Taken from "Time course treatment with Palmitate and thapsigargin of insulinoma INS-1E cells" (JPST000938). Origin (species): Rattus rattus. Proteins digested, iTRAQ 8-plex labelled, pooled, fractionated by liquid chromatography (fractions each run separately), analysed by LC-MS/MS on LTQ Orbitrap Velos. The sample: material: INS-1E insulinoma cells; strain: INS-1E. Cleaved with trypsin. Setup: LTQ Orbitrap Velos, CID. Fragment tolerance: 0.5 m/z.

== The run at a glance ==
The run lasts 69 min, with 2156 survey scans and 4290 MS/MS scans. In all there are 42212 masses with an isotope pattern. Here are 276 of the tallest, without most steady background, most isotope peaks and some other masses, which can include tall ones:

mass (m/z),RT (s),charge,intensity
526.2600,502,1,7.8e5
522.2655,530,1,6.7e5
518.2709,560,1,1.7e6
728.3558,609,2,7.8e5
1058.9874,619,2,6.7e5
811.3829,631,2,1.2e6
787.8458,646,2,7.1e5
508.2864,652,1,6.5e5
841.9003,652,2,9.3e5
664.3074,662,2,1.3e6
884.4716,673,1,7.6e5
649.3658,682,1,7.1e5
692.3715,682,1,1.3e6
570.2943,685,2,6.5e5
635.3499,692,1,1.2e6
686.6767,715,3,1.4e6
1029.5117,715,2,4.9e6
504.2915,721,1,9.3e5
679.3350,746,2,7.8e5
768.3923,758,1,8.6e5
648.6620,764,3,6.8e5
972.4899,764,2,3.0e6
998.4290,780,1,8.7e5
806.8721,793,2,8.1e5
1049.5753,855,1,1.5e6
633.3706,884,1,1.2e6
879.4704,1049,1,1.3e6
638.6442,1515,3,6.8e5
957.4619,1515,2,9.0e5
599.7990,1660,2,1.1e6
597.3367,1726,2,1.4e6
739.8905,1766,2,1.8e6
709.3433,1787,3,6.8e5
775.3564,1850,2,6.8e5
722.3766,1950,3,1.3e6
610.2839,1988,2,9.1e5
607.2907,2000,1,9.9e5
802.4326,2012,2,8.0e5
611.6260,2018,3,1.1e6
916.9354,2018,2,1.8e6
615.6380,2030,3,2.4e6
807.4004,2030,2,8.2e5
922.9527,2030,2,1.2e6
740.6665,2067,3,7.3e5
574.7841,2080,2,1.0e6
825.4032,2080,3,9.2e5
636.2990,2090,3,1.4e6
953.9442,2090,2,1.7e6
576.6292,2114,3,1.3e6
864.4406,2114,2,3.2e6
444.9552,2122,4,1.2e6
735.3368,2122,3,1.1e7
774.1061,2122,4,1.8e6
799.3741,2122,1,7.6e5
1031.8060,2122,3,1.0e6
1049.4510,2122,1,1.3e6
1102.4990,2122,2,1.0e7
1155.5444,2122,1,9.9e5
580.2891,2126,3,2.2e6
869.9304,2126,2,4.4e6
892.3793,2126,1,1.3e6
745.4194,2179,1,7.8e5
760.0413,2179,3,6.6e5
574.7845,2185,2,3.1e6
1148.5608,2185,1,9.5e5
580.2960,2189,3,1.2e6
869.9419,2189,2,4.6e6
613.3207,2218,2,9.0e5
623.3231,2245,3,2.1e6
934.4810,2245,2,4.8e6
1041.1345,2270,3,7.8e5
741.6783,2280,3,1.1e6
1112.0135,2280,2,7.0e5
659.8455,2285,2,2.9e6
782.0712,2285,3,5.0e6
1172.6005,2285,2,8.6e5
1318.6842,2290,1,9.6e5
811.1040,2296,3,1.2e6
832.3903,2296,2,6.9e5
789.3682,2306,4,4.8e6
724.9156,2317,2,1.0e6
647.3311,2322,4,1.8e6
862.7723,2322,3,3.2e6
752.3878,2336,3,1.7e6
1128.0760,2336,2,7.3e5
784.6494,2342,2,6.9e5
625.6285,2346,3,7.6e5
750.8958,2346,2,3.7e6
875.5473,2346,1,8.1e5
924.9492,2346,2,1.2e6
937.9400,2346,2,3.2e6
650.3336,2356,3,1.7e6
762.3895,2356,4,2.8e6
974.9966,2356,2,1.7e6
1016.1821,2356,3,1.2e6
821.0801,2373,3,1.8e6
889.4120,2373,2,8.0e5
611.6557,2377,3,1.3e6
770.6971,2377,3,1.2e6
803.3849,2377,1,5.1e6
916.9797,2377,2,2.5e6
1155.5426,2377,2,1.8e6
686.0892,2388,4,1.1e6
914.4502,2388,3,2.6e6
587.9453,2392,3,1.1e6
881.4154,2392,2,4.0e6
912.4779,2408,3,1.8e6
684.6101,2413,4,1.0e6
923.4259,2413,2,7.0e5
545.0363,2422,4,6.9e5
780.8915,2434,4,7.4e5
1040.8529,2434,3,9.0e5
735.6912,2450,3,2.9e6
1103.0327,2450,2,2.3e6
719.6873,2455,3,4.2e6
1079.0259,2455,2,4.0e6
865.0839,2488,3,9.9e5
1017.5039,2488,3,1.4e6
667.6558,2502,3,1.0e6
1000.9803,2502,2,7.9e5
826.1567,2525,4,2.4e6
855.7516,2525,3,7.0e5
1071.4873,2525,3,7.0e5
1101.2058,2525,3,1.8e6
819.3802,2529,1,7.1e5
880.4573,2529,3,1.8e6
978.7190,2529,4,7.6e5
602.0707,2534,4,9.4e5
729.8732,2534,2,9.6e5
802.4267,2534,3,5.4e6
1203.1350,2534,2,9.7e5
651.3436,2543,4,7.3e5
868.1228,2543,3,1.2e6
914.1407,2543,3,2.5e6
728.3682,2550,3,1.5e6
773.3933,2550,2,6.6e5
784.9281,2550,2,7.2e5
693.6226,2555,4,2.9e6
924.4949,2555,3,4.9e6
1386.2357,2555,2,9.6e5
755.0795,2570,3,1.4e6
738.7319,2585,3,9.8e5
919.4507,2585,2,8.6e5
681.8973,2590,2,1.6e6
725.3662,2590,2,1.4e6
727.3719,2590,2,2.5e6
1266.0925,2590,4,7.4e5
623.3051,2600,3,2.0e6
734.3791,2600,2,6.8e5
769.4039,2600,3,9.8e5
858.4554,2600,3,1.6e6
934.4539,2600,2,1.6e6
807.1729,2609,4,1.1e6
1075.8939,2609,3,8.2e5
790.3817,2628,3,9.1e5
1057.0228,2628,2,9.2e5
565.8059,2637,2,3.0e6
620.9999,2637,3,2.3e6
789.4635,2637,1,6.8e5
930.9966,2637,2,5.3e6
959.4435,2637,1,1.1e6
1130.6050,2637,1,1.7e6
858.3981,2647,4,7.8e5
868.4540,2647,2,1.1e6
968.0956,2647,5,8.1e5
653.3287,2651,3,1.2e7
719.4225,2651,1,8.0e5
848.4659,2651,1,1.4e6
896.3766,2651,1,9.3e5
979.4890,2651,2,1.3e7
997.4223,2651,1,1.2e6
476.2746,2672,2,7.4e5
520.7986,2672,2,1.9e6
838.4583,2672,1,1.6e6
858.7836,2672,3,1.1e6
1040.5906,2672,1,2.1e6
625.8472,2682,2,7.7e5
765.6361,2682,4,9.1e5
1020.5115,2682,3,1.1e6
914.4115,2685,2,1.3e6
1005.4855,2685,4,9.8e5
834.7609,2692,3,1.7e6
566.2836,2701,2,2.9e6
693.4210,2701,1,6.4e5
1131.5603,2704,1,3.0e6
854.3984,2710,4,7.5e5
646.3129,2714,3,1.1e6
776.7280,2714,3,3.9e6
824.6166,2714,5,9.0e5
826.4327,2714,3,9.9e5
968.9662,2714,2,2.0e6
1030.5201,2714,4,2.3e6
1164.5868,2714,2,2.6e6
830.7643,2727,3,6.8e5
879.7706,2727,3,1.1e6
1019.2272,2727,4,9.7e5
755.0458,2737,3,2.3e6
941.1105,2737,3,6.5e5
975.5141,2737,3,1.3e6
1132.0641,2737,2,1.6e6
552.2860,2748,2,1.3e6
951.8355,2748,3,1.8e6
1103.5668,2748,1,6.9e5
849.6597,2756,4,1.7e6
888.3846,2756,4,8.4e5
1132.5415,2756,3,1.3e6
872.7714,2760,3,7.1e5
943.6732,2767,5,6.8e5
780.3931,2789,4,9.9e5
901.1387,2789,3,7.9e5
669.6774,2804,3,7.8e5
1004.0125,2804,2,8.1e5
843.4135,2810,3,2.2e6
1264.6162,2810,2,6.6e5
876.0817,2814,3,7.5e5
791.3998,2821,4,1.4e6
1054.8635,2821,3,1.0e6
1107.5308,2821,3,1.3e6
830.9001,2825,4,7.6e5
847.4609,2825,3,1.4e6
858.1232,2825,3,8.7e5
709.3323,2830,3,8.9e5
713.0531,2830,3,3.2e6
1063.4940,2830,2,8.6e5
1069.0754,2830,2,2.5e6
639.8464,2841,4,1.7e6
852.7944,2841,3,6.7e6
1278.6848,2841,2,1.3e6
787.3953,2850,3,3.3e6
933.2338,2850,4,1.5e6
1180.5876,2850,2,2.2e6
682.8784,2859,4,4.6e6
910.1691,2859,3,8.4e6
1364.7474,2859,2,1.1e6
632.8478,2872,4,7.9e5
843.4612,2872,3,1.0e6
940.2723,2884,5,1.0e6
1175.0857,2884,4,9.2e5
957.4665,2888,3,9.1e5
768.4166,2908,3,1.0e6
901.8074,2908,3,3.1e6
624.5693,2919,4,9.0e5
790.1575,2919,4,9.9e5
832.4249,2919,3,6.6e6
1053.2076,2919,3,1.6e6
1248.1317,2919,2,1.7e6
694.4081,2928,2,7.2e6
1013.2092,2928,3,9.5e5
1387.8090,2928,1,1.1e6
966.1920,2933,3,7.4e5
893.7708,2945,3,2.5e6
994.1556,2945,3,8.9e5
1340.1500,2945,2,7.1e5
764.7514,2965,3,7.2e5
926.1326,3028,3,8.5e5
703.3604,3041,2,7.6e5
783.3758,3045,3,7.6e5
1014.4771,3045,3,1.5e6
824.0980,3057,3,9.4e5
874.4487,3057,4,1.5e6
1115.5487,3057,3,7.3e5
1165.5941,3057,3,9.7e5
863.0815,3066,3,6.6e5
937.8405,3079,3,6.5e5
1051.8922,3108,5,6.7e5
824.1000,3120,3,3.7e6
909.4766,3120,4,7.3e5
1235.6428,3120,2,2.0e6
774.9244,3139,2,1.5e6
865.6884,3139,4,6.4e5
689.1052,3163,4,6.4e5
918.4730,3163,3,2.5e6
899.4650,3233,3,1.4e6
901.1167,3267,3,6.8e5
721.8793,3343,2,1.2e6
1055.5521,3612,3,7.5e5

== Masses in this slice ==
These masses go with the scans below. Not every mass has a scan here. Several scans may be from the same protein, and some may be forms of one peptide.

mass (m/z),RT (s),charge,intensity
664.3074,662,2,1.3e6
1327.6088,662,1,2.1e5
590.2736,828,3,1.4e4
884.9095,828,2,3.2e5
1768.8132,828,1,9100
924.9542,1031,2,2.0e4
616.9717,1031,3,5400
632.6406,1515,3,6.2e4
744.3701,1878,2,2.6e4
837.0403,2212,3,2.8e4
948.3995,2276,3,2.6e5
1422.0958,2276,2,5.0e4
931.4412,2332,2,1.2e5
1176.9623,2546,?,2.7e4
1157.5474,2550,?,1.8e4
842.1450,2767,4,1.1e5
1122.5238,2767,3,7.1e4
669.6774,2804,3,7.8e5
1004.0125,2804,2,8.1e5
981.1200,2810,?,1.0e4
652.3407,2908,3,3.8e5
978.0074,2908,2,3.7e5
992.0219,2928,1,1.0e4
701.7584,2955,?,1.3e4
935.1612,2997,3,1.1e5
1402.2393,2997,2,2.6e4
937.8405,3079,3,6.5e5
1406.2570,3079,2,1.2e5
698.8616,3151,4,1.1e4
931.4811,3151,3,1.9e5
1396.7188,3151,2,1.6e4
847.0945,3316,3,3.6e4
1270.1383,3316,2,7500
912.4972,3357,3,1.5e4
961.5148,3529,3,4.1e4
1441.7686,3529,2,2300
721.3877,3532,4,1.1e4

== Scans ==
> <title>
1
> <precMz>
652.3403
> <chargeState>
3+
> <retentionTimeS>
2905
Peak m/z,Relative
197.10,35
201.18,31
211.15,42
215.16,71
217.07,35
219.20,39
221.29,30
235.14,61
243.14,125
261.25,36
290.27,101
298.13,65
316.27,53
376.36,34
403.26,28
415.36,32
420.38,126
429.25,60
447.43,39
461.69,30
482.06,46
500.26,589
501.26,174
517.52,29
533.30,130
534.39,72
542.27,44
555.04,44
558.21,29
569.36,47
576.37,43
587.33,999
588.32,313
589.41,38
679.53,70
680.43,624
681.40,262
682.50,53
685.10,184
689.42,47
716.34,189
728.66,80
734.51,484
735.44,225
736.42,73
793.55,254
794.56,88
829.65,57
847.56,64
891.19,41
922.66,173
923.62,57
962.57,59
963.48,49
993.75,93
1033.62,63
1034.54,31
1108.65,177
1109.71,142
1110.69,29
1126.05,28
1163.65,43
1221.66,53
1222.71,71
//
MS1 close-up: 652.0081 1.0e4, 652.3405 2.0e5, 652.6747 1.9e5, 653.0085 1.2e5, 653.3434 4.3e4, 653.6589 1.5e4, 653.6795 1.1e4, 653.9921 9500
Putative peptide: (+304.21)-DLFIEADLM(+15.99)SPLDR
Probability: 99%
Protein: Vacuolar protein sorting-associated protein 33B (Vps33b, Q63616, Rattus norvegicus)
Marked peaks: 587.33: y5; 680.43: b3; 500.26: y4; 734.51: y6; 588.32: y5 13C; 681.40: b3 13C; 793.55: b4; 735.44: y6 13C; 716.34: y6-H2O; 685.10: b9++; 1108.65: b7; 501.26: y4 13C; 922.66: b5; 1109.71: b7 13C; 533.30: b2; 420.38: b1; 290.27: y2; 993.75: b6; 794.56: b4 13C; 728.66: b10++; 847.56: y7; 1033.62: y9; 962.57: y8; 923.62: b5 13C; 1221.66: b8; 569.36: y5-H2O; 555.04: b7++; 891.19: b13++; 1034.54: y9 13C; 517.52: y9++; 403.26: y3

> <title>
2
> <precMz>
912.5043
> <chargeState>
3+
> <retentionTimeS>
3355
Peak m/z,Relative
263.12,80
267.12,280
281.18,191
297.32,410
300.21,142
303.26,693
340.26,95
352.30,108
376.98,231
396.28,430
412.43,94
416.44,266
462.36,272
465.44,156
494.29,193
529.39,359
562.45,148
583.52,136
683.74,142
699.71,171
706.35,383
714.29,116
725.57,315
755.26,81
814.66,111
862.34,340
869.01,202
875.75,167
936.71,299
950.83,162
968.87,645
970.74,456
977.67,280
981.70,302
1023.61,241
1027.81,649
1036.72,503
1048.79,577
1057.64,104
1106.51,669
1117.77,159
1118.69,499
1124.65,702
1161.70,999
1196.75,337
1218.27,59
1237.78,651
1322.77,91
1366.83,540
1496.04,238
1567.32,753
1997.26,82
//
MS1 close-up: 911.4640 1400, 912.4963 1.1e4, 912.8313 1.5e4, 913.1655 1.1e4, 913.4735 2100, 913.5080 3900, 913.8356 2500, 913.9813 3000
Putative peptide: (+304.21)-FLDETLTLEEADLQNAVIIQR
Probability: 80%
Protein: UBX domain-containing protein 2A (Ubxn2a, D3ZID8, Rattus norvegicus), if the peptide is right
Marked peaks: 1124.65: b7; 303.26: y2; 1237.78: b8; 1366.83: b9; 1036.72: y9-H2O; 529.39: y4; 416.44: y3; 1023.61: b6; 699.71: y6

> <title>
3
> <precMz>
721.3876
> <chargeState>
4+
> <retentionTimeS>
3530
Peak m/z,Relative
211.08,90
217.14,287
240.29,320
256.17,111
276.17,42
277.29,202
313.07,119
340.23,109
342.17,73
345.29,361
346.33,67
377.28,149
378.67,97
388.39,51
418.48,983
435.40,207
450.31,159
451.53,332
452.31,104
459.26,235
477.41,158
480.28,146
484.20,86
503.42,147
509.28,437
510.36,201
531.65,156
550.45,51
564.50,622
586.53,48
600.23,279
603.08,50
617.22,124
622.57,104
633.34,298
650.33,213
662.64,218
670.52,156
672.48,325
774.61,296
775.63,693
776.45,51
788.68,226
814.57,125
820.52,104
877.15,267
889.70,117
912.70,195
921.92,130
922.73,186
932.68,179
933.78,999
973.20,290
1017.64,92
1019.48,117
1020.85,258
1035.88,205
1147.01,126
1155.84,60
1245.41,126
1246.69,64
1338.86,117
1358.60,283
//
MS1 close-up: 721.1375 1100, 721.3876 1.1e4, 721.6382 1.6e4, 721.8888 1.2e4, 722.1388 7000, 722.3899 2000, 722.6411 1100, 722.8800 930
Putative peptide: (+304.21)-FGYDDDLDLTPEYLFPLLK(+304.21)
Probability: 99%
Protein: Mitochondrial Rho GTPase (Rhot1, A1L1L6, Rattus norvegicus)
Marked peaks: 933.78: y13++; 564.50: y2; 509.28: b2; 451.53: y1; 672.48: b3; 774.61: y4; 1358.60: b9; 877.15: y12++; 510.36: b2 13C; 921.92: y5; 1017.64: b6

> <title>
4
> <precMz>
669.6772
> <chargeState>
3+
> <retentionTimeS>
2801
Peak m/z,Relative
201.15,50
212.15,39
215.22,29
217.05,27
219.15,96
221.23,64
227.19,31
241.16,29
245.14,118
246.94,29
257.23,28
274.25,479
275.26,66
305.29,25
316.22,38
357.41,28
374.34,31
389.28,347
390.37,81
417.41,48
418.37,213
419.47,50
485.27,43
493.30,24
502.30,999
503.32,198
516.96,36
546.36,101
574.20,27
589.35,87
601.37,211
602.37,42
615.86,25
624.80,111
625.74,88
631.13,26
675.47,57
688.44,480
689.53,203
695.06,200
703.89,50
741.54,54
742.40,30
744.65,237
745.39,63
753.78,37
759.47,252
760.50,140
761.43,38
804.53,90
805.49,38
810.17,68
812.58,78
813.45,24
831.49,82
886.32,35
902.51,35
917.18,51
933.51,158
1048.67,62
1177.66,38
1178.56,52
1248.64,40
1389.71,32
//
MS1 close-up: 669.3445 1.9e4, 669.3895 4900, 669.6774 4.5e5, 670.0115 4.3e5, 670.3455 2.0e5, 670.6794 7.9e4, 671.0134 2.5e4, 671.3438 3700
Putative peptide: (+304.21)-IQEEEDEAASVLDVR
Probability: 99%
Protein: REST corepressor 1 (Rcor1, M0R3J8, Rattus norvegicus)
Marked peaks: 502.30: y4; 688.44: y6; 274.25: y2; 389.28: y3; 759.47: y7; 744.65: b11-H2O++; 418.37: b1; 601.37: y5; 689.53: y6 13C; 695.06: b10-H2O++; 503.32: y4 13C; 933.51: b5; 760.50: y7 13C; 624.80: b8++; 546.36: b2; 804.53: b4; 589.35: b7++; 810.17: b12++; 1048.67: b6; 675.47: b3; 917.18: b14++; 419.47: b1 13C; 703.89: b10++; 485.27: y4-NH3; 1248.64: b8; 1177.66: b7; 805.49: b4 13C; 1389.71: b10-NH3; 257.23: y2-NH3; 615.86: b8-H2O++

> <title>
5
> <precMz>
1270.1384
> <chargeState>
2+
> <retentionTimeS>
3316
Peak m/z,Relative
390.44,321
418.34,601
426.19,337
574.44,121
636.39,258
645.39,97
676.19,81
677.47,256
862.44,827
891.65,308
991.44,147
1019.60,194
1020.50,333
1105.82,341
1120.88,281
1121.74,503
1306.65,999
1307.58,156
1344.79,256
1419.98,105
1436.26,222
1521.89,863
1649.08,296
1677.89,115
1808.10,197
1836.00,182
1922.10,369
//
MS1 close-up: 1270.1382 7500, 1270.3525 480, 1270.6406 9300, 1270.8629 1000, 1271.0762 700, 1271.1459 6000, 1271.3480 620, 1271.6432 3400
Putative peptide: (+304.21)-IAEC(+57.02)LQTISDLEADC(+57.02)LDLR
Probability: 99%
Protein: Autophagy-related protein 16-1 (Atg16l1, A0A0G2K9U6, Rattus norvegicus)
Marked peaks: 1306.65: y11; 862.44: y7; 418.34: b1; 1922.10: y16; 390.44: a1; 891.65: b5; 1649.08: y14; 1120.88: b7; 1019.60: b6; 1836.00: a14; 1307.58: y11 13C; 991.44: y8; 1677.89: b12; 1419.98: y12; 676.19: y5

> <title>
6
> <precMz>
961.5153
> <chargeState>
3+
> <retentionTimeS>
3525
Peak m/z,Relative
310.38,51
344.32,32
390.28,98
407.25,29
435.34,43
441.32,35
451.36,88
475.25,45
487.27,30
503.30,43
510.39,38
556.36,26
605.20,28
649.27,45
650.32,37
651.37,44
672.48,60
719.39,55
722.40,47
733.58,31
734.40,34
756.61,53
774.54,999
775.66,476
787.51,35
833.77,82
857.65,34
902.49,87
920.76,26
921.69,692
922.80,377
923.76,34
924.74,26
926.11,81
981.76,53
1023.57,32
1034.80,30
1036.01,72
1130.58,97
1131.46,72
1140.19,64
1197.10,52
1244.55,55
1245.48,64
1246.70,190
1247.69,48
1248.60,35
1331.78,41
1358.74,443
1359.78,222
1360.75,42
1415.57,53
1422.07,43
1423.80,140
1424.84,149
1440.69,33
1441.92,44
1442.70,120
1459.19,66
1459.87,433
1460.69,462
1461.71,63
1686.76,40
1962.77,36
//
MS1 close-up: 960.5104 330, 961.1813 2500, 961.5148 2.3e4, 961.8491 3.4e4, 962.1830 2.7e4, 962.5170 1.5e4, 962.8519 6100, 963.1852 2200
Same neutral mass as scan 3, in a different charge state and at about the same time. The peaks in common include that scan's b3, b9, y1, y4 and y5.
Putative peptide: (+304.21)-FGYDDDLDLTPEYLFPLLK(+304.21)
Probability: 99%
Protein: Mitochondrial Rho GTPase (Rhot1, A1L1L6, Rattus norvegicus)
Marked peaks: 774.54: y4; 921.69: y5; 775.66: y4 13C; 1460.69: b10 13C; 1358.74: b9; 1459.87: b10; 922.80: y5 13C; 1359.78: b9 13C; 1424.84: y9 13C; 1423.80: y9; 1130.58: b7; 451.36: y1; 902.49: b5; 1131.46: b7 13C; 1245.48: b8; 672.48: b3; 981.76: b14++; 756.61: y4-H2O; 787.51: b4; 1034.80: y6

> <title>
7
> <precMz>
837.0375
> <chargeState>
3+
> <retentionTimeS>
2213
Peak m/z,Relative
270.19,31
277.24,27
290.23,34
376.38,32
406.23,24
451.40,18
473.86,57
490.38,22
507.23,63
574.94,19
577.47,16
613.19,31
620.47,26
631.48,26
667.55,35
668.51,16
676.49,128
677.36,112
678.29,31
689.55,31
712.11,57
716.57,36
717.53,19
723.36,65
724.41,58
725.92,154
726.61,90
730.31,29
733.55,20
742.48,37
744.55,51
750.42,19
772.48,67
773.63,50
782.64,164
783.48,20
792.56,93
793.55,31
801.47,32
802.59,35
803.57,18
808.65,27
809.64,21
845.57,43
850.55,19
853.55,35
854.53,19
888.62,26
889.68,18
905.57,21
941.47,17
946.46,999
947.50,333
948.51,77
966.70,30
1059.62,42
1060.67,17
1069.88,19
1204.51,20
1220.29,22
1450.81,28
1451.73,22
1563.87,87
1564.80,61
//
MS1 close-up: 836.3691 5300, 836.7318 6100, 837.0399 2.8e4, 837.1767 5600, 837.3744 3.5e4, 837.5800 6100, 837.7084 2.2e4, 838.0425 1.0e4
Putative peptide: (+304.21)-TM(+31.99)YETEEMVIPGDPEEM(+15.99)R
Probability: 80%
Protein: Autophagy related 2A (Atg2a, A0A8I6A310, Rattus norvegicus), if the peptide is right
Marked peaks: 946.46: y8; 947.50: y8 13C; 782.64: b10++; 725.92: b9++; 676.49: b8++; 677.36: y5; 792.56: y6; 1563.87: b10; 1564.80: b10 13C; 473.86: y8++; 1059.62: y9; 678.29: y5 13C; 793.55: y6 13C; 1450.81: b9; 406.23: b1; 1451.73: b9 13C; 1060.67: y9 13C

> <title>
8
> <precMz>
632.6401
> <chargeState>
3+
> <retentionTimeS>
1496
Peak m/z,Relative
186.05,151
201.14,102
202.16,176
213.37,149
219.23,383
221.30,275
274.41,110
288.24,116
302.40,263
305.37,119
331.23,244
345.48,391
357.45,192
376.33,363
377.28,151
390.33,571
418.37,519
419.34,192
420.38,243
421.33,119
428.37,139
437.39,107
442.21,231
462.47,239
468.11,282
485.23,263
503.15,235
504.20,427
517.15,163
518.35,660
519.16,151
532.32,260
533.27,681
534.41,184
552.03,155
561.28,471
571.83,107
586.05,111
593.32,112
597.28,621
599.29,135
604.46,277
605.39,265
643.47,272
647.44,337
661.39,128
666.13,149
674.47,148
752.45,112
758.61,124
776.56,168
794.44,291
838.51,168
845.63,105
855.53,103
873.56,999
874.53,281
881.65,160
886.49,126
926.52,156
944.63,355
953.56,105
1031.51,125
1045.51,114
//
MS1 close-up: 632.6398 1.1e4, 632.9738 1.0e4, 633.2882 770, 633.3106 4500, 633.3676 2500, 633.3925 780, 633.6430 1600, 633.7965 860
Putative peptide: (+304.21)-LNDM(+15.99)ASAD(-18.01)DGTLQSR
Probability: 50%
Also possible: (+304.21)-LNDM(+15.99)ASADD(-18.01)GTLQSR (30%)
Protein: Ran-binding protein 3 (Ranbp3, A0A8I5ZVI9, Rattus norvegicus)
Marked peaks for the first candidate: 873.56: y8; 390.33: y3; 418.37: b1; 944.63: y9; 647.44: b3; 794.44: b4; 874.53: y8 13C; 604.46: y5; 643.47: y6-H2O; 331.23: y6++; 419.34: b1 13C; 776.56: y7 or b4-H2O; 552.03: y11++ or b8-H2O++; 661.39: y6; 1031.51: y10; 437.39: y8++

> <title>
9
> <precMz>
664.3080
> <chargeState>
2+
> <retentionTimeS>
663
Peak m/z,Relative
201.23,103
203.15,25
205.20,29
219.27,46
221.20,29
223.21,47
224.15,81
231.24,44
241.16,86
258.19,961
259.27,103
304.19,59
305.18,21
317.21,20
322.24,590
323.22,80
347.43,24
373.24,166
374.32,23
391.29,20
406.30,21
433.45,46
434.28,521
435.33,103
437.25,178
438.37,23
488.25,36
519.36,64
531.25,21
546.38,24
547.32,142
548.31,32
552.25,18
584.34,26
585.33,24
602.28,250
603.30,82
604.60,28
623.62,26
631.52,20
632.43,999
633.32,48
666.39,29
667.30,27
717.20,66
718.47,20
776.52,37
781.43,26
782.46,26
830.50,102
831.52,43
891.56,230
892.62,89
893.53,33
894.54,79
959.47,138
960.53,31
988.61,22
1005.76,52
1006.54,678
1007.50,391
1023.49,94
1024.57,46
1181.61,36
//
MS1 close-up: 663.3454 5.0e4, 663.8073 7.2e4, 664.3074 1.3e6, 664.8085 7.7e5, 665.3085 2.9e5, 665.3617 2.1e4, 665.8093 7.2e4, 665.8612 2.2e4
Putative peptide: (+304.21)-EIDNDDM(+15.99)R
Probability: 99%
Protein: Protein diaphanous homolog 1 (Diaph1, F1M775, Rattus norvegicus)
Marked peaks: 1006.54: b6; 322.24: y2; 434.28: b1; 1007.50: b6 13C; 891.56: b5; 437.25: y3; 547.32: b2; 435.33: b1 13C; 892.62: b5 13C; 894.54: y7; 519.36: a2; 304.19: y2-H2O; 776.52: b4; 548.31: b2 13C; 666.39: y5; 781.43: y6; 438.37: y3 13C; 988.61: b6-H2O; 406.30: a1; 552.25: y4

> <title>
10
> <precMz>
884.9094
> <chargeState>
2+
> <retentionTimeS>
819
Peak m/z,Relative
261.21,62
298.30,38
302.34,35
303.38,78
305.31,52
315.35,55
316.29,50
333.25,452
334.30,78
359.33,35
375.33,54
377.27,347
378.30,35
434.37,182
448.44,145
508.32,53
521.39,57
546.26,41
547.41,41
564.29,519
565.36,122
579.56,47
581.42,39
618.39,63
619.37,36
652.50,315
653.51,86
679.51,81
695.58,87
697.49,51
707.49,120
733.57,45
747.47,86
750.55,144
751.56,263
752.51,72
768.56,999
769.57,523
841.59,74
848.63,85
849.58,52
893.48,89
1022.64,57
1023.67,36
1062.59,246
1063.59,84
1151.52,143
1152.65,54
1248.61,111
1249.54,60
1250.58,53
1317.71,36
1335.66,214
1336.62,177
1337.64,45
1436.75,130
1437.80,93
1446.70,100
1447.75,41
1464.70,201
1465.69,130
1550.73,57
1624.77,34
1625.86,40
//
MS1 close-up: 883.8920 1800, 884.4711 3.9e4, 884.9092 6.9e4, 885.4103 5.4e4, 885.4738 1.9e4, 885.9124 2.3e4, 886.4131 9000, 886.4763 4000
Putative peptide: (+304.21)-ESGEGEEEVADSAR
Probability: 99%
Protein: Leucine rich repeat containing 47 (Lrrc47, F1LT49, Rattus norvegicus)
Marked peaks: 333.25: y3; 1062.59: y10; 1335.66: y13; 434.37: b1; 1336.62: y13 13C; 448.44: y4; 1151.52: b8; 1436.75: b11; 707.49: b4; 1248.61: y12; 1437.80: b11 13C; 893.48: b6; 747.47: y7; 1063.59: y10 13C; 679.51: a4; 618.39: y6; 1249.54: y12 13C; 1022.64: b7; 521.39: b2; 315.35: y3-H2O; 1152.65: b8 13C; 1023.67: b7 13C; 1317.71: y13-H2O

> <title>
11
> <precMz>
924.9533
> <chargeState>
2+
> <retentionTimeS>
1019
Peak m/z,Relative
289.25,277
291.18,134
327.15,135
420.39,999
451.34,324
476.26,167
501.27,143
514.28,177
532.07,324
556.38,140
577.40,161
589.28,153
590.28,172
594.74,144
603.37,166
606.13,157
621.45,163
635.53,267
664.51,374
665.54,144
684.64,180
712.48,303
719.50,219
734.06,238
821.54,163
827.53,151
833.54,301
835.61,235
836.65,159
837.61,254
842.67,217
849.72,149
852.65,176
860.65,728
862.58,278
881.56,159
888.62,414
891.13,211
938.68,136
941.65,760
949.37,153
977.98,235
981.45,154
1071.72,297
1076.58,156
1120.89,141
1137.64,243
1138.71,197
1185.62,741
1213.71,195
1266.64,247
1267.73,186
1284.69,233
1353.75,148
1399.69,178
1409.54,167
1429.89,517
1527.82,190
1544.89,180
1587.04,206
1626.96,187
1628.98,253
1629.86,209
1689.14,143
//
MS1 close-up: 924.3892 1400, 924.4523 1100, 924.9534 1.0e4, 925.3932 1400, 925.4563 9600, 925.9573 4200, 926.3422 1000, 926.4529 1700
Putative peptide: (+304.21)-DYENDEDVNK(+304.21)
Probability: 98%
Protein: Trafficking protein particle complex subunit 3 (Trappc3, Q5U1Z2, Rattus norvegicus)
Marked peaks: 420.39: b1; 941.65: b5; 1185.62: b7; 1429.89: y9; 664.51: y3; 451.34: y1; 712.48: b3; 1266.64: y8 or b8-H2O; 1137.64: y7; 1284.69: b8; 1138.71: y7 13C; 665.54: y3 13C

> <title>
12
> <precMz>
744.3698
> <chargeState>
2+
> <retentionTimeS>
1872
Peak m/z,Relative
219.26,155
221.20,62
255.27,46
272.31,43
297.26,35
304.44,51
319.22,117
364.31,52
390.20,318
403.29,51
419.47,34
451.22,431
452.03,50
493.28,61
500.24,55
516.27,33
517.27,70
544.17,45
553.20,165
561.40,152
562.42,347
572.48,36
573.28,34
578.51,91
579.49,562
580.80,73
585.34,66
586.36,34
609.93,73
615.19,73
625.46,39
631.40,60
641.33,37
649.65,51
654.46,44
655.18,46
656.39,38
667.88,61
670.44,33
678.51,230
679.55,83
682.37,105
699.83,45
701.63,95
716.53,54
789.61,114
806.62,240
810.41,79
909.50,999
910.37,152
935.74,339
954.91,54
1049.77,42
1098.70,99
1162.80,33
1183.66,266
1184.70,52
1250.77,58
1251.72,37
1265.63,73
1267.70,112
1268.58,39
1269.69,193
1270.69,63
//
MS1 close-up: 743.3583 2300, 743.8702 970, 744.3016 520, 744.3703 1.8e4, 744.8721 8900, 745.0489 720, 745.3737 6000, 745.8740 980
Putative peptide: (+42.01)-M(+15.99)EAYEQVQK(+304.21)
Probability: 99%
Protein: Protein FAM32A (Fam32a, B2RYG1, Rattus norvegicus)
Marked peaks: 909.50: b7; 579.49: y2; 451.22: y1; 562.42: y2-NH3; 935.74: y5; 390.20: b3; 806.62: y4; 678.51: y3; 553.20: b4; 561.40: y2-H2O; 910.37: b7 13C; 319.22: b2; 789.61: y4-NH3; 682.37: b5; 1098.70: y6; 679.55: y3 13C; 810.41: b6; 452.03: y1 13C

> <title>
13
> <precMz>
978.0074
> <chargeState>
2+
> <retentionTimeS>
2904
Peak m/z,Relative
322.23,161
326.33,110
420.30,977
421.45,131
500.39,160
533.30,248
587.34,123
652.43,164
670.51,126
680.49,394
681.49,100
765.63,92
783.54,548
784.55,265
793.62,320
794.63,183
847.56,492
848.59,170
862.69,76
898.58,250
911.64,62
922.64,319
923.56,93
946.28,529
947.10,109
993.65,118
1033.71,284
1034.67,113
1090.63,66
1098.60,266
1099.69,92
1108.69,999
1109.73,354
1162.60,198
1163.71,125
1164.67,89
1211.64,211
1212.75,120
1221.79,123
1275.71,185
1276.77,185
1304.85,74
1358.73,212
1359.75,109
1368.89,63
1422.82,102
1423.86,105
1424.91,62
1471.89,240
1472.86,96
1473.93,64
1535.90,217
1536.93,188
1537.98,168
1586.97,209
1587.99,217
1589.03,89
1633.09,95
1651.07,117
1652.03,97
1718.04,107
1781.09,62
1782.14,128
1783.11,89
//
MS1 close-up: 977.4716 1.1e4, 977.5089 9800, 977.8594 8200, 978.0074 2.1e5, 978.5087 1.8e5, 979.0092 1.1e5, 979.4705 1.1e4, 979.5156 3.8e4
Same neutral mass as scan 1, in a different charge state and at about the same time. Shared peaks include that scan's b5, b6, b7, b8, y4, y5, y7 and y9.
Putative peptide: (+304.21)-DLFIEADLM(+15.99)SPLDR
Probability: 99%
Protein: Vacuolar protein sorting-associated protein 33B (Vps33b, Q63616, Rattus norvegicus)
Marked peaks: 1108.69: b7; 420.30: b1; 847.56: y7; 680.49: b3; 1109.73: b7 13C; 793.62: b4; 922.64: b5; 1033.71: y9; 533.30: b2; 1535.90: y13; 1162.60: y10; 1536.93: y13 13C; 1275.71: y11; 1276.77: y11 13C; 794.63: b4 13C; 848.59: y7 13C; 652.43: a3; 500.39: y4; 421.45: b1 13C; 1163.71: y10 13C; 1221.79: b8; 587.34: y5; 993.65: b6; 1034.67: y9 13C; 1423.86: y12 13C; 1422.82: y12; 681.49: b3 13C; 923.56: b5 13C; 765.63: a4; 1090.63: b7-H2O; 1368.89: b9; 1781.09: b13

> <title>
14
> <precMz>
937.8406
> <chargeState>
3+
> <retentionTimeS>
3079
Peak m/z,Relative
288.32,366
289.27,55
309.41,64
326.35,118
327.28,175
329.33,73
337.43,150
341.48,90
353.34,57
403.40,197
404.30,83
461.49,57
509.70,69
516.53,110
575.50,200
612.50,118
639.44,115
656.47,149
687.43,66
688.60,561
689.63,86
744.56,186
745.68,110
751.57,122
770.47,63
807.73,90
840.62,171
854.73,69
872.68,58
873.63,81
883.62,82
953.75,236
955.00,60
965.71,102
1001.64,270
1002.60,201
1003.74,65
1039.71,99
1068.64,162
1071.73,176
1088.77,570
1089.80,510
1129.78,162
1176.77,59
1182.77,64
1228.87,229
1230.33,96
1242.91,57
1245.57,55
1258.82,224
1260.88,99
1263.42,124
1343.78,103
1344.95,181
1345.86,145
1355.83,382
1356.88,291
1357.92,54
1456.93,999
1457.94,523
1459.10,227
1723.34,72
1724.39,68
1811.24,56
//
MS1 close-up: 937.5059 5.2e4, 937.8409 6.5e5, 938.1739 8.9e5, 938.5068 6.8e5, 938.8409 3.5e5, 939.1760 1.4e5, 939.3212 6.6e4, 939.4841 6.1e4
Putative peptide: (+304.21)-GVNLPNTEVDLPGLSEQDLLDLR
Probability: 99%
Protein: Pyruvate kinase PKLR (Pklr, P12928, Rattus norvegicus)
Marked peaks: 1456.93: b11; 1088.77: y9; 688.60: b4; 1457.94: b11 13C; 1355.83: y12; 288.32: y2; 1356.88: y12 13C; 1001.64: y8; 1228.87: b9; 1258.82: y11; 1002.60: y8 13C; 575.50: b3; 403.40: y3; 744.56: y6; 1071.73: y9-NH3; 1129.78: b8; 612.50: y5-NH3; 516.53: y4; 745.68: y6 13C; 1343.78: b10; 689.63: b4 13C; 854.73: y7-H2O; 872.68: y7; 461.49: b2; 1811.24: b15

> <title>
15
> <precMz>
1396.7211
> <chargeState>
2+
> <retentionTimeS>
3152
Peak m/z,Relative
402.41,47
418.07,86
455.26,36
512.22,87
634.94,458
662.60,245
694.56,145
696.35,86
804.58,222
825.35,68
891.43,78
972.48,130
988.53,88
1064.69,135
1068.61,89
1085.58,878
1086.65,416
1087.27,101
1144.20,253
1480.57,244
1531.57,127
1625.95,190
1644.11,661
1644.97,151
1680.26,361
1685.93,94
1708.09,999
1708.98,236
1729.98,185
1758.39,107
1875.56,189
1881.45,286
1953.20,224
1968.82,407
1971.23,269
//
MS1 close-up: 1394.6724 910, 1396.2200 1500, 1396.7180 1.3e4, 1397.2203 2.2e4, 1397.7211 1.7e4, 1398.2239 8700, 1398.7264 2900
Putative peptide: (+42.01)-ADLLGSILSSM(+15.99)EK(+304.21)PPSLGDQESR
Probability: 90%
Protein: Sperm-associated antigen 7 (Spag7, A6HG90, Rattus norvegicus)
Marked peaks: 1708.09: b13; 1085.58: y10; 1086.65: y10 13C; 1971.23: b16-H2O; 1708.98: b13 13C; 804.58: y7; 694.56: b7-H2O; 1068.61: y10-NH3; 988.53: y9; 512.22: b5; 891.43: y8; 825.35: b8; 455.26: b4

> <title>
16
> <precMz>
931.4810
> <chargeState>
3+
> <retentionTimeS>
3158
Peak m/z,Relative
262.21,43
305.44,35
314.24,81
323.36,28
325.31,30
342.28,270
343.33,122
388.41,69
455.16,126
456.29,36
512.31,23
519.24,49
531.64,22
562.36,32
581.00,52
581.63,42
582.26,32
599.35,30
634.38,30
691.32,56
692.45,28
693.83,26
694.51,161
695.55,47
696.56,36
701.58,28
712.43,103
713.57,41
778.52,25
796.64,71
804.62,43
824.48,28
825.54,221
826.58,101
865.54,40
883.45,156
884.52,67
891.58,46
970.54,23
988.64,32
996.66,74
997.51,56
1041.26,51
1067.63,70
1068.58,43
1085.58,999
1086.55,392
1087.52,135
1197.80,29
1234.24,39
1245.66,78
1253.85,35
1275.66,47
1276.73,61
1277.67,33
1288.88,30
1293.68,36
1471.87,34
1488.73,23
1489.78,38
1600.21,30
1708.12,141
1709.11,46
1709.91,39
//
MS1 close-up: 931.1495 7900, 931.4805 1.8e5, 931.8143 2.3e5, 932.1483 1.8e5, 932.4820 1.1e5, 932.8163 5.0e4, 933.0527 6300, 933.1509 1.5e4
Same neutral mass as scan 15, in a different charge state and at about the same time. Shared peaks include scan 15's b4, b5, b8, b13, y8, y9 and y10.
Putative peptide: (+42.01)-ADLLGSILSSM(+15.99)EK(+304.21)PPSLGDQESR
Probability: 99%
Protein: Sperm-associated antigen 7 (Spag7, A6HG90, Rattus norvegicus)
Marked peaks: 1085.58: y10; 1086.55: y10 13C; 342.28: b3; 825.54: b8; 694.51: b7-H2O or y16+++; 1708.12: b13; 455.16: b4; 712.43: b7; 826.58: b8 13C; 314.24: a3; 1067.63: y10-H2O; 691.32: y6; 1041.26: y16++; 519.24: y4; 1275.66: b12; 1709.11: b13 13C; 891.58: y8; 262.21: y2; 713.57: b7 13C; 456.29: b4 13C; 988.64: y9; 599.35: b6; 634.38: y5; 692.45: y6 13C; 512.31: b5; 970.54: y9-H2O

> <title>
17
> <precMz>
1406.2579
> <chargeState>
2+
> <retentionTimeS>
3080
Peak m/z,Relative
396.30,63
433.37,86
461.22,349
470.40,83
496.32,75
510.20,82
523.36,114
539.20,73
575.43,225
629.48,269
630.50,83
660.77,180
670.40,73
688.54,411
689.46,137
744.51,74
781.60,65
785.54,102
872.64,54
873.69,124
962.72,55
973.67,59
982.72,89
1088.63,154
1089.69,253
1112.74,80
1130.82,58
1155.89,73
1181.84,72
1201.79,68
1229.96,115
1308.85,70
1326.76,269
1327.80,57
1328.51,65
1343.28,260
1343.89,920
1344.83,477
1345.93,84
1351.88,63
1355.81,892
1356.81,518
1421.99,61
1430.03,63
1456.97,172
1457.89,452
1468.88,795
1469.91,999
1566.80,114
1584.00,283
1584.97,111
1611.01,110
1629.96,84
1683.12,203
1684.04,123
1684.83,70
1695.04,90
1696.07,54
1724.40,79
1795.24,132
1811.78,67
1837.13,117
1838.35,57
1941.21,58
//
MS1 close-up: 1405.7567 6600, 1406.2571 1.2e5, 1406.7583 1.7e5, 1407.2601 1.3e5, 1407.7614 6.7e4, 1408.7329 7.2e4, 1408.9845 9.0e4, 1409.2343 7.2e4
Same neutral mass as scan 14, at another charge and at about the same time. The peaks in common include scan 14's b3, b4, b10, b11, y6, y7, y9 and y12.
Putative peptide: (+304.21)-GVNLPNTEVDLPGLSEQDLLDLR
Probability: 99%
Protein: Pyruvate kinase PKLR (Pklr, P12928, Rattus norvegicus)
Marked peaks: 1343.89: b10; 1355.81: y12; 1468.88: y13; 1356.81: y12 13C; 1344.83: b10 13C; 688.54: b4; 461.22: b2; 1584.00: y14; 629.48: y5; 1326.76: b10-NH3; 575.43: b3; 1683.12: y15; 1456.97: b11; 1088.63: y9; 689.46: b4 13C; 1684.04: y15 13C; 1566.80: y14-NH3; 1584.97: y14 13C; 1611.01: b13; 785.54: b5; 982.72: b7-H2O; 433.37: a2; 630.50: y5 13C; 1112.74: b8-NH3; 744.51: y6; 670.40: b4-H2O; 1201.79: y10; 1327.80: b10-NH3 13C; 872.64: y7

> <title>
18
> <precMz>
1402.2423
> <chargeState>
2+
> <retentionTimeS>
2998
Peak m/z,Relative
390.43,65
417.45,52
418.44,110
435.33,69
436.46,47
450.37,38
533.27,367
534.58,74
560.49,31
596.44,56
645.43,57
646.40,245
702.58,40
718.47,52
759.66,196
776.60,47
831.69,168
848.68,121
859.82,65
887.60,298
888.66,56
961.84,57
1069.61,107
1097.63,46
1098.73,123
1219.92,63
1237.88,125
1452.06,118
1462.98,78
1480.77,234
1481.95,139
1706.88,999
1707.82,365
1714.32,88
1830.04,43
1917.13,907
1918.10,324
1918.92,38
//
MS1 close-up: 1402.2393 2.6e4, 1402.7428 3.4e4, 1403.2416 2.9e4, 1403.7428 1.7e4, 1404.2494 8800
Putative peptide: (+304.21)-LDIIQPLPETC(+57.02)EEISSDALTVR
Probability: 99%
Protein: Vacuolar protein sorting-associated protein 41 homolog (Vps41, A0A8I5ZWM9, Rattus norvegicus)
Marked peaks: 1706.88: y15; 1917.13: y17; 533.27: b2; 1707.82: y15 13C; 1918.10: y17 13C; 887.60: b5; 646.40: b3; 1480.77: y13; 759.66: b4; 831.69: y8-NH3; 1481.95: y13 13C; 848.68: y8; 418.44: b1; 1069.61: a7; 1714.32: b12; 1462.98: y13-H2O; 390.43: a1; 859.82: a5; 1219.92: y11; 961.84: y9; 888.66: b5 13C; 1097.63: b7

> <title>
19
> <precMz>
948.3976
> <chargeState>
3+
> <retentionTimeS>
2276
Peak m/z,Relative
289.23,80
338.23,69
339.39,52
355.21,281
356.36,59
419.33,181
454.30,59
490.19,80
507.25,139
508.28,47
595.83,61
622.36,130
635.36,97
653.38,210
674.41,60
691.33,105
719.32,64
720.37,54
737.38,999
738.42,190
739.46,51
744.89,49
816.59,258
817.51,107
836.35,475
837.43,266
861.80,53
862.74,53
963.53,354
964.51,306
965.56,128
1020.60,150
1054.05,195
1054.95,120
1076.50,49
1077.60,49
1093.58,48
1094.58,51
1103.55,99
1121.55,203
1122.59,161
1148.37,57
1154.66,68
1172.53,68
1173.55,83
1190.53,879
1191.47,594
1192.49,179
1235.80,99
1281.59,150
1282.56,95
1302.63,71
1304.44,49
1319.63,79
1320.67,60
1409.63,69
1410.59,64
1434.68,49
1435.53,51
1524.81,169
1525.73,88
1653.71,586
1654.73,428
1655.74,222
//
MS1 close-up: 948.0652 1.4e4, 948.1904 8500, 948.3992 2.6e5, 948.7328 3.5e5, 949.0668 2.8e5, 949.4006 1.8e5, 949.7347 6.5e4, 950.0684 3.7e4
Putative peptide: (+304.21)-NSFYM(+15.99)GTC(+57.02)QDEPEQVDDW(+31.99)NR
Probability: 90%
Protein: Nuclear mitotic apparatus protein 1 (Numa1, F1LW91, Rattus norvegicus)
Marked peaks: 737.38: y5; 1190.53: y9; 1191.47: y9 13C; 1653.71: b11; 836.35: y6; 1654.73: b11 13C; 963.53: b5; 964.51: y7; 837.43: y6 13C; 816.59: b4; 653.38: b3; 1121.55: b7; 1054.05: b15++; 738.42: y5 13C; 419.33: b1; 1524.81: b10; 1122.59: b7 13C; 1281.59: b8; 1020.60: b6; 507.25: y3; 622.36: y4; 965.56: y7 13C; 817.51: b4 13C; 1103.55: b7-H2O; 635.36: b3-H2O; 1282.56: b8 13C; 1525.73: b10 13C; 1173.55: y9-NH3; 289.23: y2; 490.19: y3-NH3; 1319.63: y10; 1302.63: y10-NH3; 1409.63: b9; 1172.53: y9-H2O; 719.32: y5-H2O; 1410.59: b9 13C; 595.83: y9++; 1320.67: y10 13C; 861.80: y13++; 1435.53: y11 13C; 1434.68: y11; 1076.50: y8-NH3; 508.28: y3 13C

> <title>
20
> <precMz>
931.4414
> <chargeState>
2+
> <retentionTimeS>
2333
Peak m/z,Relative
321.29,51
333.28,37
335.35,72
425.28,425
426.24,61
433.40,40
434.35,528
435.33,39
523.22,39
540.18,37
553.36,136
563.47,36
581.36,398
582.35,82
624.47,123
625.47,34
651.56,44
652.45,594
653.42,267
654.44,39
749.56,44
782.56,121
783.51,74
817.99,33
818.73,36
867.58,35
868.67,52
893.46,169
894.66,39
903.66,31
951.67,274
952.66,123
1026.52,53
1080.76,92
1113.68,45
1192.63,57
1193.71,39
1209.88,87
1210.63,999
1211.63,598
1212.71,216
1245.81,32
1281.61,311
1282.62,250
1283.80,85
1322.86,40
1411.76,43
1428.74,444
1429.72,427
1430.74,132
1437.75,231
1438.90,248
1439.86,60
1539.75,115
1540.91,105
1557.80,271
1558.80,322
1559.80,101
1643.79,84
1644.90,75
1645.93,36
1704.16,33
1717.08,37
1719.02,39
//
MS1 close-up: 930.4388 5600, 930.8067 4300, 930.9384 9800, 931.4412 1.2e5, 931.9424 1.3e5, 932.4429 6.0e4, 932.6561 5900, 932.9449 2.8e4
Putative peptide: (+304.21)-EFAPSDEELDSYR
Probability: 99%
Protein: Sperm-associated antigen 7 (Spag7, A6HG90, Rattus norvegicus)
Marked peaks: 1210.63: y10; 1211.63: y10 13C; 652.45: b3; 434.35: b1; 1428.74: y12; 1429.72: y12 13C; 425.28: y3; 581.36: b2; 1281.61: y11; 951.67: b6; 653.42: y5; 1282.62: y11 13C; 1438.90: b10 13C; 1437.75: b10; 893.46: y7-H2O; 553.36: a2; 624.47: a3; 952.66: b6 13C; 782.56: y6; 1080.76: b7; 582.35: b2 13C; 783.51: y6 13C; 426.24: y3 13C; 1192.63: y10-H2O; 1026.52: y8; 321.29: y2-NH3; 1113.68: y9; 749.56: b4; 1411.76: y12-NH3; 1322.86: b9; 894.66: y7-H2O 13C; 523.22: y4-NH3; 435.33: b1 13C; 654.44: y5 13C; 1193.71: y10-H2O 13C; 540.18: y4; 563.47: b2-H2O

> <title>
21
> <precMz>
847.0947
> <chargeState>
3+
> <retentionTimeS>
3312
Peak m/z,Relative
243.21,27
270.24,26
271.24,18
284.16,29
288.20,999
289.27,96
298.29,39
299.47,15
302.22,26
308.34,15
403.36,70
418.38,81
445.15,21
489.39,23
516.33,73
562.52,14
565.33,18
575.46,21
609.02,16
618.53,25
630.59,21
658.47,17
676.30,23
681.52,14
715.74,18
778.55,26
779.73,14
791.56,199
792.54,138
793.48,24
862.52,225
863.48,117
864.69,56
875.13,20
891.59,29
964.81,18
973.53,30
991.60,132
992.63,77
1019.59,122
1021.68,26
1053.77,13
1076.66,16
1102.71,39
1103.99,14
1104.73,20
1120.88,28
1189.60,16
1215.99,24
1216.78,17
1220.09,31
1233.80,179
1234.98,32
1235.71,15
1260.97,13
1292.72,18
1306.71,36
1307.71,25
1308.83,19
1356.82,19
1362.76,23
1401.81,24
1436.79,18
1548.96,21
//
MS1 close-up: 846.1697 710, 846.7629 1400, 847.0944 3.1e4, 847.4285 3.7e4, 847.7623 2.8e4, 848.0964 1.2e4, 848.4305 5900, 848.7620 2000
Same neutral mass as scan 5, at another charge and at about the same time. Recurring here: that scan's b1, b5, b6, y5, y7, y8 and y11.
Putative peptide: (+304.21)-IAEC(+57.02)LQTISDLEADC(+57.02)LDLR
Probability: 99%
Protein: Autophagy-related protein 16-1 (Atg16l1, A0A0G2K9U6, Rattus norvegicus)
Marked peaks: 288.20: y2; 862.52: y7; 791.56: y6; 1233.80: b8; 991.60: y8; 1019.59: b6; 863.48: y7 13C; 418.38: b1; 992.63: y8 13C; 516.33: y4; 403.36: y3; 1102.71: b7-H2O; 1306.71: y11; 1234.98: b8 13C; 973.53: y8-H2O; 891.59: b5; 270.24: y2-H2O; 778.55: b4; 618.53: b3; 1307.71: y11 13C; 1401.81: y12-H2O; 489.39: b2; 676.30: y5; 1548.96: b11; 1104.73: y9; 875.13: b13++; 779.73: b4 13C

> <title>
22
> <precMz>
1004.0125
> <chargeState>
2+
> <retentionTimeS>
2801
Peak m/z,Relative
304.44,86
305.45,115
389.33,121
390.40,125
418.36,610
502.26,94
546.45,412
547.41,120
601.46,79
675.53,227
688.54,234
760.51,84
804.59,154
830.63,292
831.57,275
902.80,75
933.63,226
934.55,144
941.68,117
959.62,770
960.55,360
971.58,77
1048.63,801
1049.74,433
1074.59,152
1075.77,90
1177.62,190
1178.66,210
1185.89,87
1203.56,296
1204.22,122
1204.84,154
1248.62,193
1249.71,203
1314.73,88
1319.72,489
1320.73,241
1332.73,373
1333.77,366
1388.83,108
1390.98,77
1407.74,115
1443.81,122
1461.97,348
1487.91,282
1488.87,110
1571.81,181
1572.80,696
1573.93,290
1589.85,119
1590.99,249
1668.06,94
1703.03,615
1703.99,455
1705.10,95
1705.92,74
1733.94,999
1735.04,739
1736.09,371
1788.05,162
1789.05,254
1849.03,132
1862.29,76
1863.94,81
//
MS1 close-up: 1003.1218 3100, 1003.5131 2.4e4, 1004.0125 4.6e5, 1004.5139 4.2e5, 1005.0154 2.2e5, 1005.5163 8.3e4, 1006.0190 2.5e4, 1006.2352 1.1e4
The same neutral mass as scan 4, at another charge and at about the same time. Recurring here: scan 4's b5, b6, b7, b8, y3, y4, y5 and y6.
Putative peptide: (+304.21)-IQEEEDEAASVLDVR
Probability: 99%
Protein: REST corepressor 1 (Rcor1, M0R3J8, Rattus norvegicus)
Marked peaks: 1733.94: b13; 1048.63: b6; 959.62: y9; 1735.04: b13 13C; 1572.80: y14-NH3; 418.36: b1; 1319.72: b9; 1049.74: b6 13C; 546.45: b2; 1332.73: y12; 1333.77: y12 13C; 960.55: y9 13C; 1461.97: y13; 1203.56: y11; 830.63: y8; 1573.93: y14-NH3 13C; 1487.91: b11-H2O; 1320.73: b9 13C; 688.54: y6; 675.53: b3; 933.63: b5; 1248.62: b8; 1177.62: b7; 1571.81: y14-H2O; 804.59: b4; 1074.59: y10; 934.55: b5 13C; 390.40: a1; 1443.81: y13-H2O; 389.33: y3; 547.41: b2 13C; 1589.85: y14; 941.68: y9-H2O; 1488.87: b11-H2O 13C; 1388.83: b10-H2O; 502.26: y4; 1075.77: y10 13C; 1314.73: y12-H2O; 601.46: y5

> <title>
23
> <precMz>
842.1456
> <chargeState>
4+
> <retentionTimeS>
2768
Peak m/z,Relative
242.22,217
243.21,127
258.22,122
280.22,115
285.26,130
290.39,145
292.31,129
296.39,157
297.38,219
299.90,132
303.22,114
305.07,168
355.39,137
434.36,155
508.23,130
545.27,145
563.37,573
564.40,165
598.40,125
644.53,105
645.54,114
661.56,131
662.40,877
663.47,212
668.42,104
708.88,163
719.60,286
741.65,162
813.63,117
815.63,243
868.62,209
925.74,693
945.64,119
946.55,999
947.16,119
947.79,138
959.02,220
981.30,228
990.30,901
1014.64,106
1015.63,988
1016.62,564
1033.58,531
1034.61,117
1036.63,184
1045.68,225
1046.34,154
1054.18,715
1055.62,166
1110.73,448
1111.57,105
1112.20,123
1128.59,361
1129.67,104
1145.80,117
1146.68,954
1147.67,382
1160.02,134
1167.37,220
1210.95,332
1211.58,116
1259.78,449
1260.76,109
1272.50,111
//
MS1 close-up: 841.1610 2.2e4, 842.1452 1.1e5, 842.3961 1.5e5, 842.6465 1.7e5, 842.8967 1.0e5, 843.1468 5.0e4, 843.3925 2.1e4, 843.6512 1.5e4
Putative peptide: (+304.21)-EEVGNISILQENDFGDFGM(+15.99)DDREIM(+15.99)R
Probability: 99%
Protein: RAD21 homolog (S. pombe) (Rad21, A0A8I6ANZ0, Rattus norvegicus)
Marked peaks: 946.55: b6; 1015.63: b7-H2O; 1146.68: b8; 990.30: y16++; 662.40: b3; 1054.18: y17++; 925.74: y15++; 563.37: b2; 1016.62: b7-H2O 13C; 1033.58: b7; 1259.78: b9; 1110.73: y18++; 1147.67: b8 13C; 1128.59: b8-H2O; 1210.95: y20++; 1167.37: y19++; 663.47: b3 13C; 868.62: y14++; 708.88: y11++; 434.36: b1; 545.27: b2-H2O; 947.16: b14++; 1034.61: b7 13C; 1260.76: b9 13C

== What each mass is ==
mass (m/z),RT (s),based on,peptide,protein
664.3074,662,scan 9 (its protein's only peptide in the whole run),(+304.21)-EIDNDDM(+15.99)R,Diaph1 (rests on one peptide)
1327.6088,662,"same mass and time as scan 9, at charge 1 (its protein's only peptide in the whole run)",(+304.21)-EIDNDDM(+15.99)R,Diaph1 (rests on one peptide)
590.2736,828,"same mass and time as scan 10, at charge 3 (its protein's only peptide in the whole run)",(+304.21)-ESGEGEEEVADSAR,Lrrc47 (rests on one peptide)
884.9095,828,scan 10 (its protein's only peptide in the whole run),(+304.21)-ESGEGEEEVADSAR,Lrrc47 (rests on one peptide)
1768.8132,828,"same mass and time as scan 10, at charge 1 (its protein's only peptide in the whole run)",(+304.21)-ESGEGEEEVADSAR,Lrrc47 (rests on one peptide)
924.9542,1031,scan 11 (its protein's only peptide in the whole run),(+304.21)-DYENDEDVNK(+304.21),Trappc3 (rests on one peptide)
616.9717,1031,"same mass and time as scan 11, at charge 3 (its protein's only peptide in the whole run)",(+304.21)-DYENDEDVNK(+304.21),Trappc3 (rests on one peptide)
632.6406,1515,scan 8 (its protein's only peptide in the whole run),(+304.21)-LNDM(+15.99)ASAD(-18.01)DGTLQSR (site uncertain),Ranbp3 (rests on one peptide)
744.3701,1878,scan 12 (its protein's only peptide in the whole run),(+42.01)-M(+15.99)EAYEQVQK(+304.21),Fam32a (rests on one peptide)
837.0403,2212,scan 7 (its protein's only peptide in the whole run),(+304.21)-TM(+31.99)YETEEMVIPGDPEEM(+15.99)R (uncertain),"Atg2a, if the peptide is right (rests on one peptide)"
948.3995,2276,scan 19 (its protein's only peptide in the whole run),(+304.21)-NSFYM(+15.99)GTC(+57.02)QDEPEQVDDW(+31.99)NR,Numa1 (rests on one peptide)
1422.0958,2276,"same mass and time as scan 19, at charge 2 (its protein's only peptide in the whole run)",(+304.21)-NSFYM(+15.99)GTC(+57.02)QDEPEQVDDW(+31.99)NR,Numa1 (rests on one peptide)
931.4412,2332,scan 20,(+304.21)-EFAPSDEELDSYR,Spag7
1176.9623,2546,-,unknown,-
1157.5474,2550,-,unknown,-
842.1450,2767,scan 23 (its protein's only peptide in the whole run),(+304.21)-EEVGNISILQENDFGDFGM(+15.99)DDREIM(+15.99)R,Rad21 (rests on one peptide)
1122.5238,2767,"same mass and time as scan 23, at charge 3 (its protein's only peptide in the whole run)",(+304.21)-EEVGNISILQENDFGDFGM(+15.99)DDREIM(+15.99)R,Rad21 (rests on one peptide)
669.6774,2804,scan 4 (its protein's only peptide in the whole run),(+304.21)-IQEEEDEAASVLDVR,Rcor1 (rests on one peptide)
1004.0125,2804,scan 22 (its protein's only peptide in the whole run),(+304.21)-IQEEEDEAASVLDVR,Rcor1 (rests on one peptide)
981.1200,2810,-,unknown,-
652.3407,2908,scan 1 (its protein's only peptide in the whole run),(+304.21)-DLFIEADLM(+15.99)SPLDR,Vps33b (rests on one peptide)
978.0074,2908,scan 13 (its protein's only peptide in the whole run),(+304.21)-DLFIEADLM(+15.99)SPLDR,Vps33b (rests on one peptide)
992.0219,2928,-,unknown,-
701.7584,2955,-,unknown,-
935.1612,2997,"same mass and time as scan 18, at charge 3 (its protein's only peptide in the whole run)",(+304.21)-LDIIQPLPETC(+57.02)EEISSDALTVR,Vps41 (rests on one peptide)
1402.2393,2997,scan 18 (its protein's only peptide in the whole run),(+304.21)-LDIIQPLPETC(+57.02)EEISSDALTVR,Vps41 (rests on one peptide)
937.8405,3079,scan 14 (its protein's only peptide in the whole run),(+304.21)-GVNLPNTEVDLPGLSEQDLLDLR,Pklr (rests on one peptide)
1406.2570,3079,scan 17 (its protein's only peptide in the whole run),(+304.21)-GVNLPNTEVDLPGLSEQDLLDLR,Pklr (rests on one peptide)
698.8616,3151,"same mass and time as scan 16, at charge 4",(+42.01)-ADLLGSILSSM(+15.99)EK(+304.21)PPSLGDQESR,Spag7
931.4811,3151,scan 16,(+42.01)-ADLLGSILSSM(+15.99)EK(+304.21)PPSLGDQESR,Spag7
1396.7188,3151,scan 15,(+42.01)-ADLLGSILSSM(+15.99)EK(+304.21)PPSLGDQESR,Spag7
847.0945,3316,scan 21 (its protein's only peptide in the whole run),(+304.21)-IAEC(+57.02)LQTISDLEADC(+57.02)LDLR,Atg16l1 (rests on one peptide)
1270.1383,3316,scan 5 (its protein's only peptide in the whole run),(+304.21)-IAEC(+57.02)LQTISDLEADC(+57.02)LDLR,Atg16l1 (rests on one peptide)
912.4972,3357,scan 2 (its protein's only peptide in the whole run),(+304.21)-FLDETLTLEEADLQNAVIIQR (uncertain),"Ubxn2a, if the peptide is right (rests on one peptide)"
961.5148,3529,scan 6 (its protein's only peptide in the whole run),(+304.21)-FGYDDDLDLTPEYLFPLLK(+304.21),Rhot1 (rests on one peptide)
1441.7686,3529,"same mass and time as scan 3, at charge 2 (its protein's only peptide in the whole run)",(+304.21)-FGYDDDLDLTPEYLFPLLK(+304.21),Rhot1 (rests on one peptide)
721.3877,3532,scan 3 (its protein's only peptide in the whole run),(+304.21)-FGYDDDLDLTPEYLFPLLK(+304.21),Rhot1 (rests on one peptide)

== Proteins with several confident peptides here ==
- Scans 15, 16 and 20: 2 peptides of Sperm-associated antigen 7 (Spag7, A6HG90, Rattus norvegicus). These scans cover residues 2-24 and 110-122 of its 227 residues.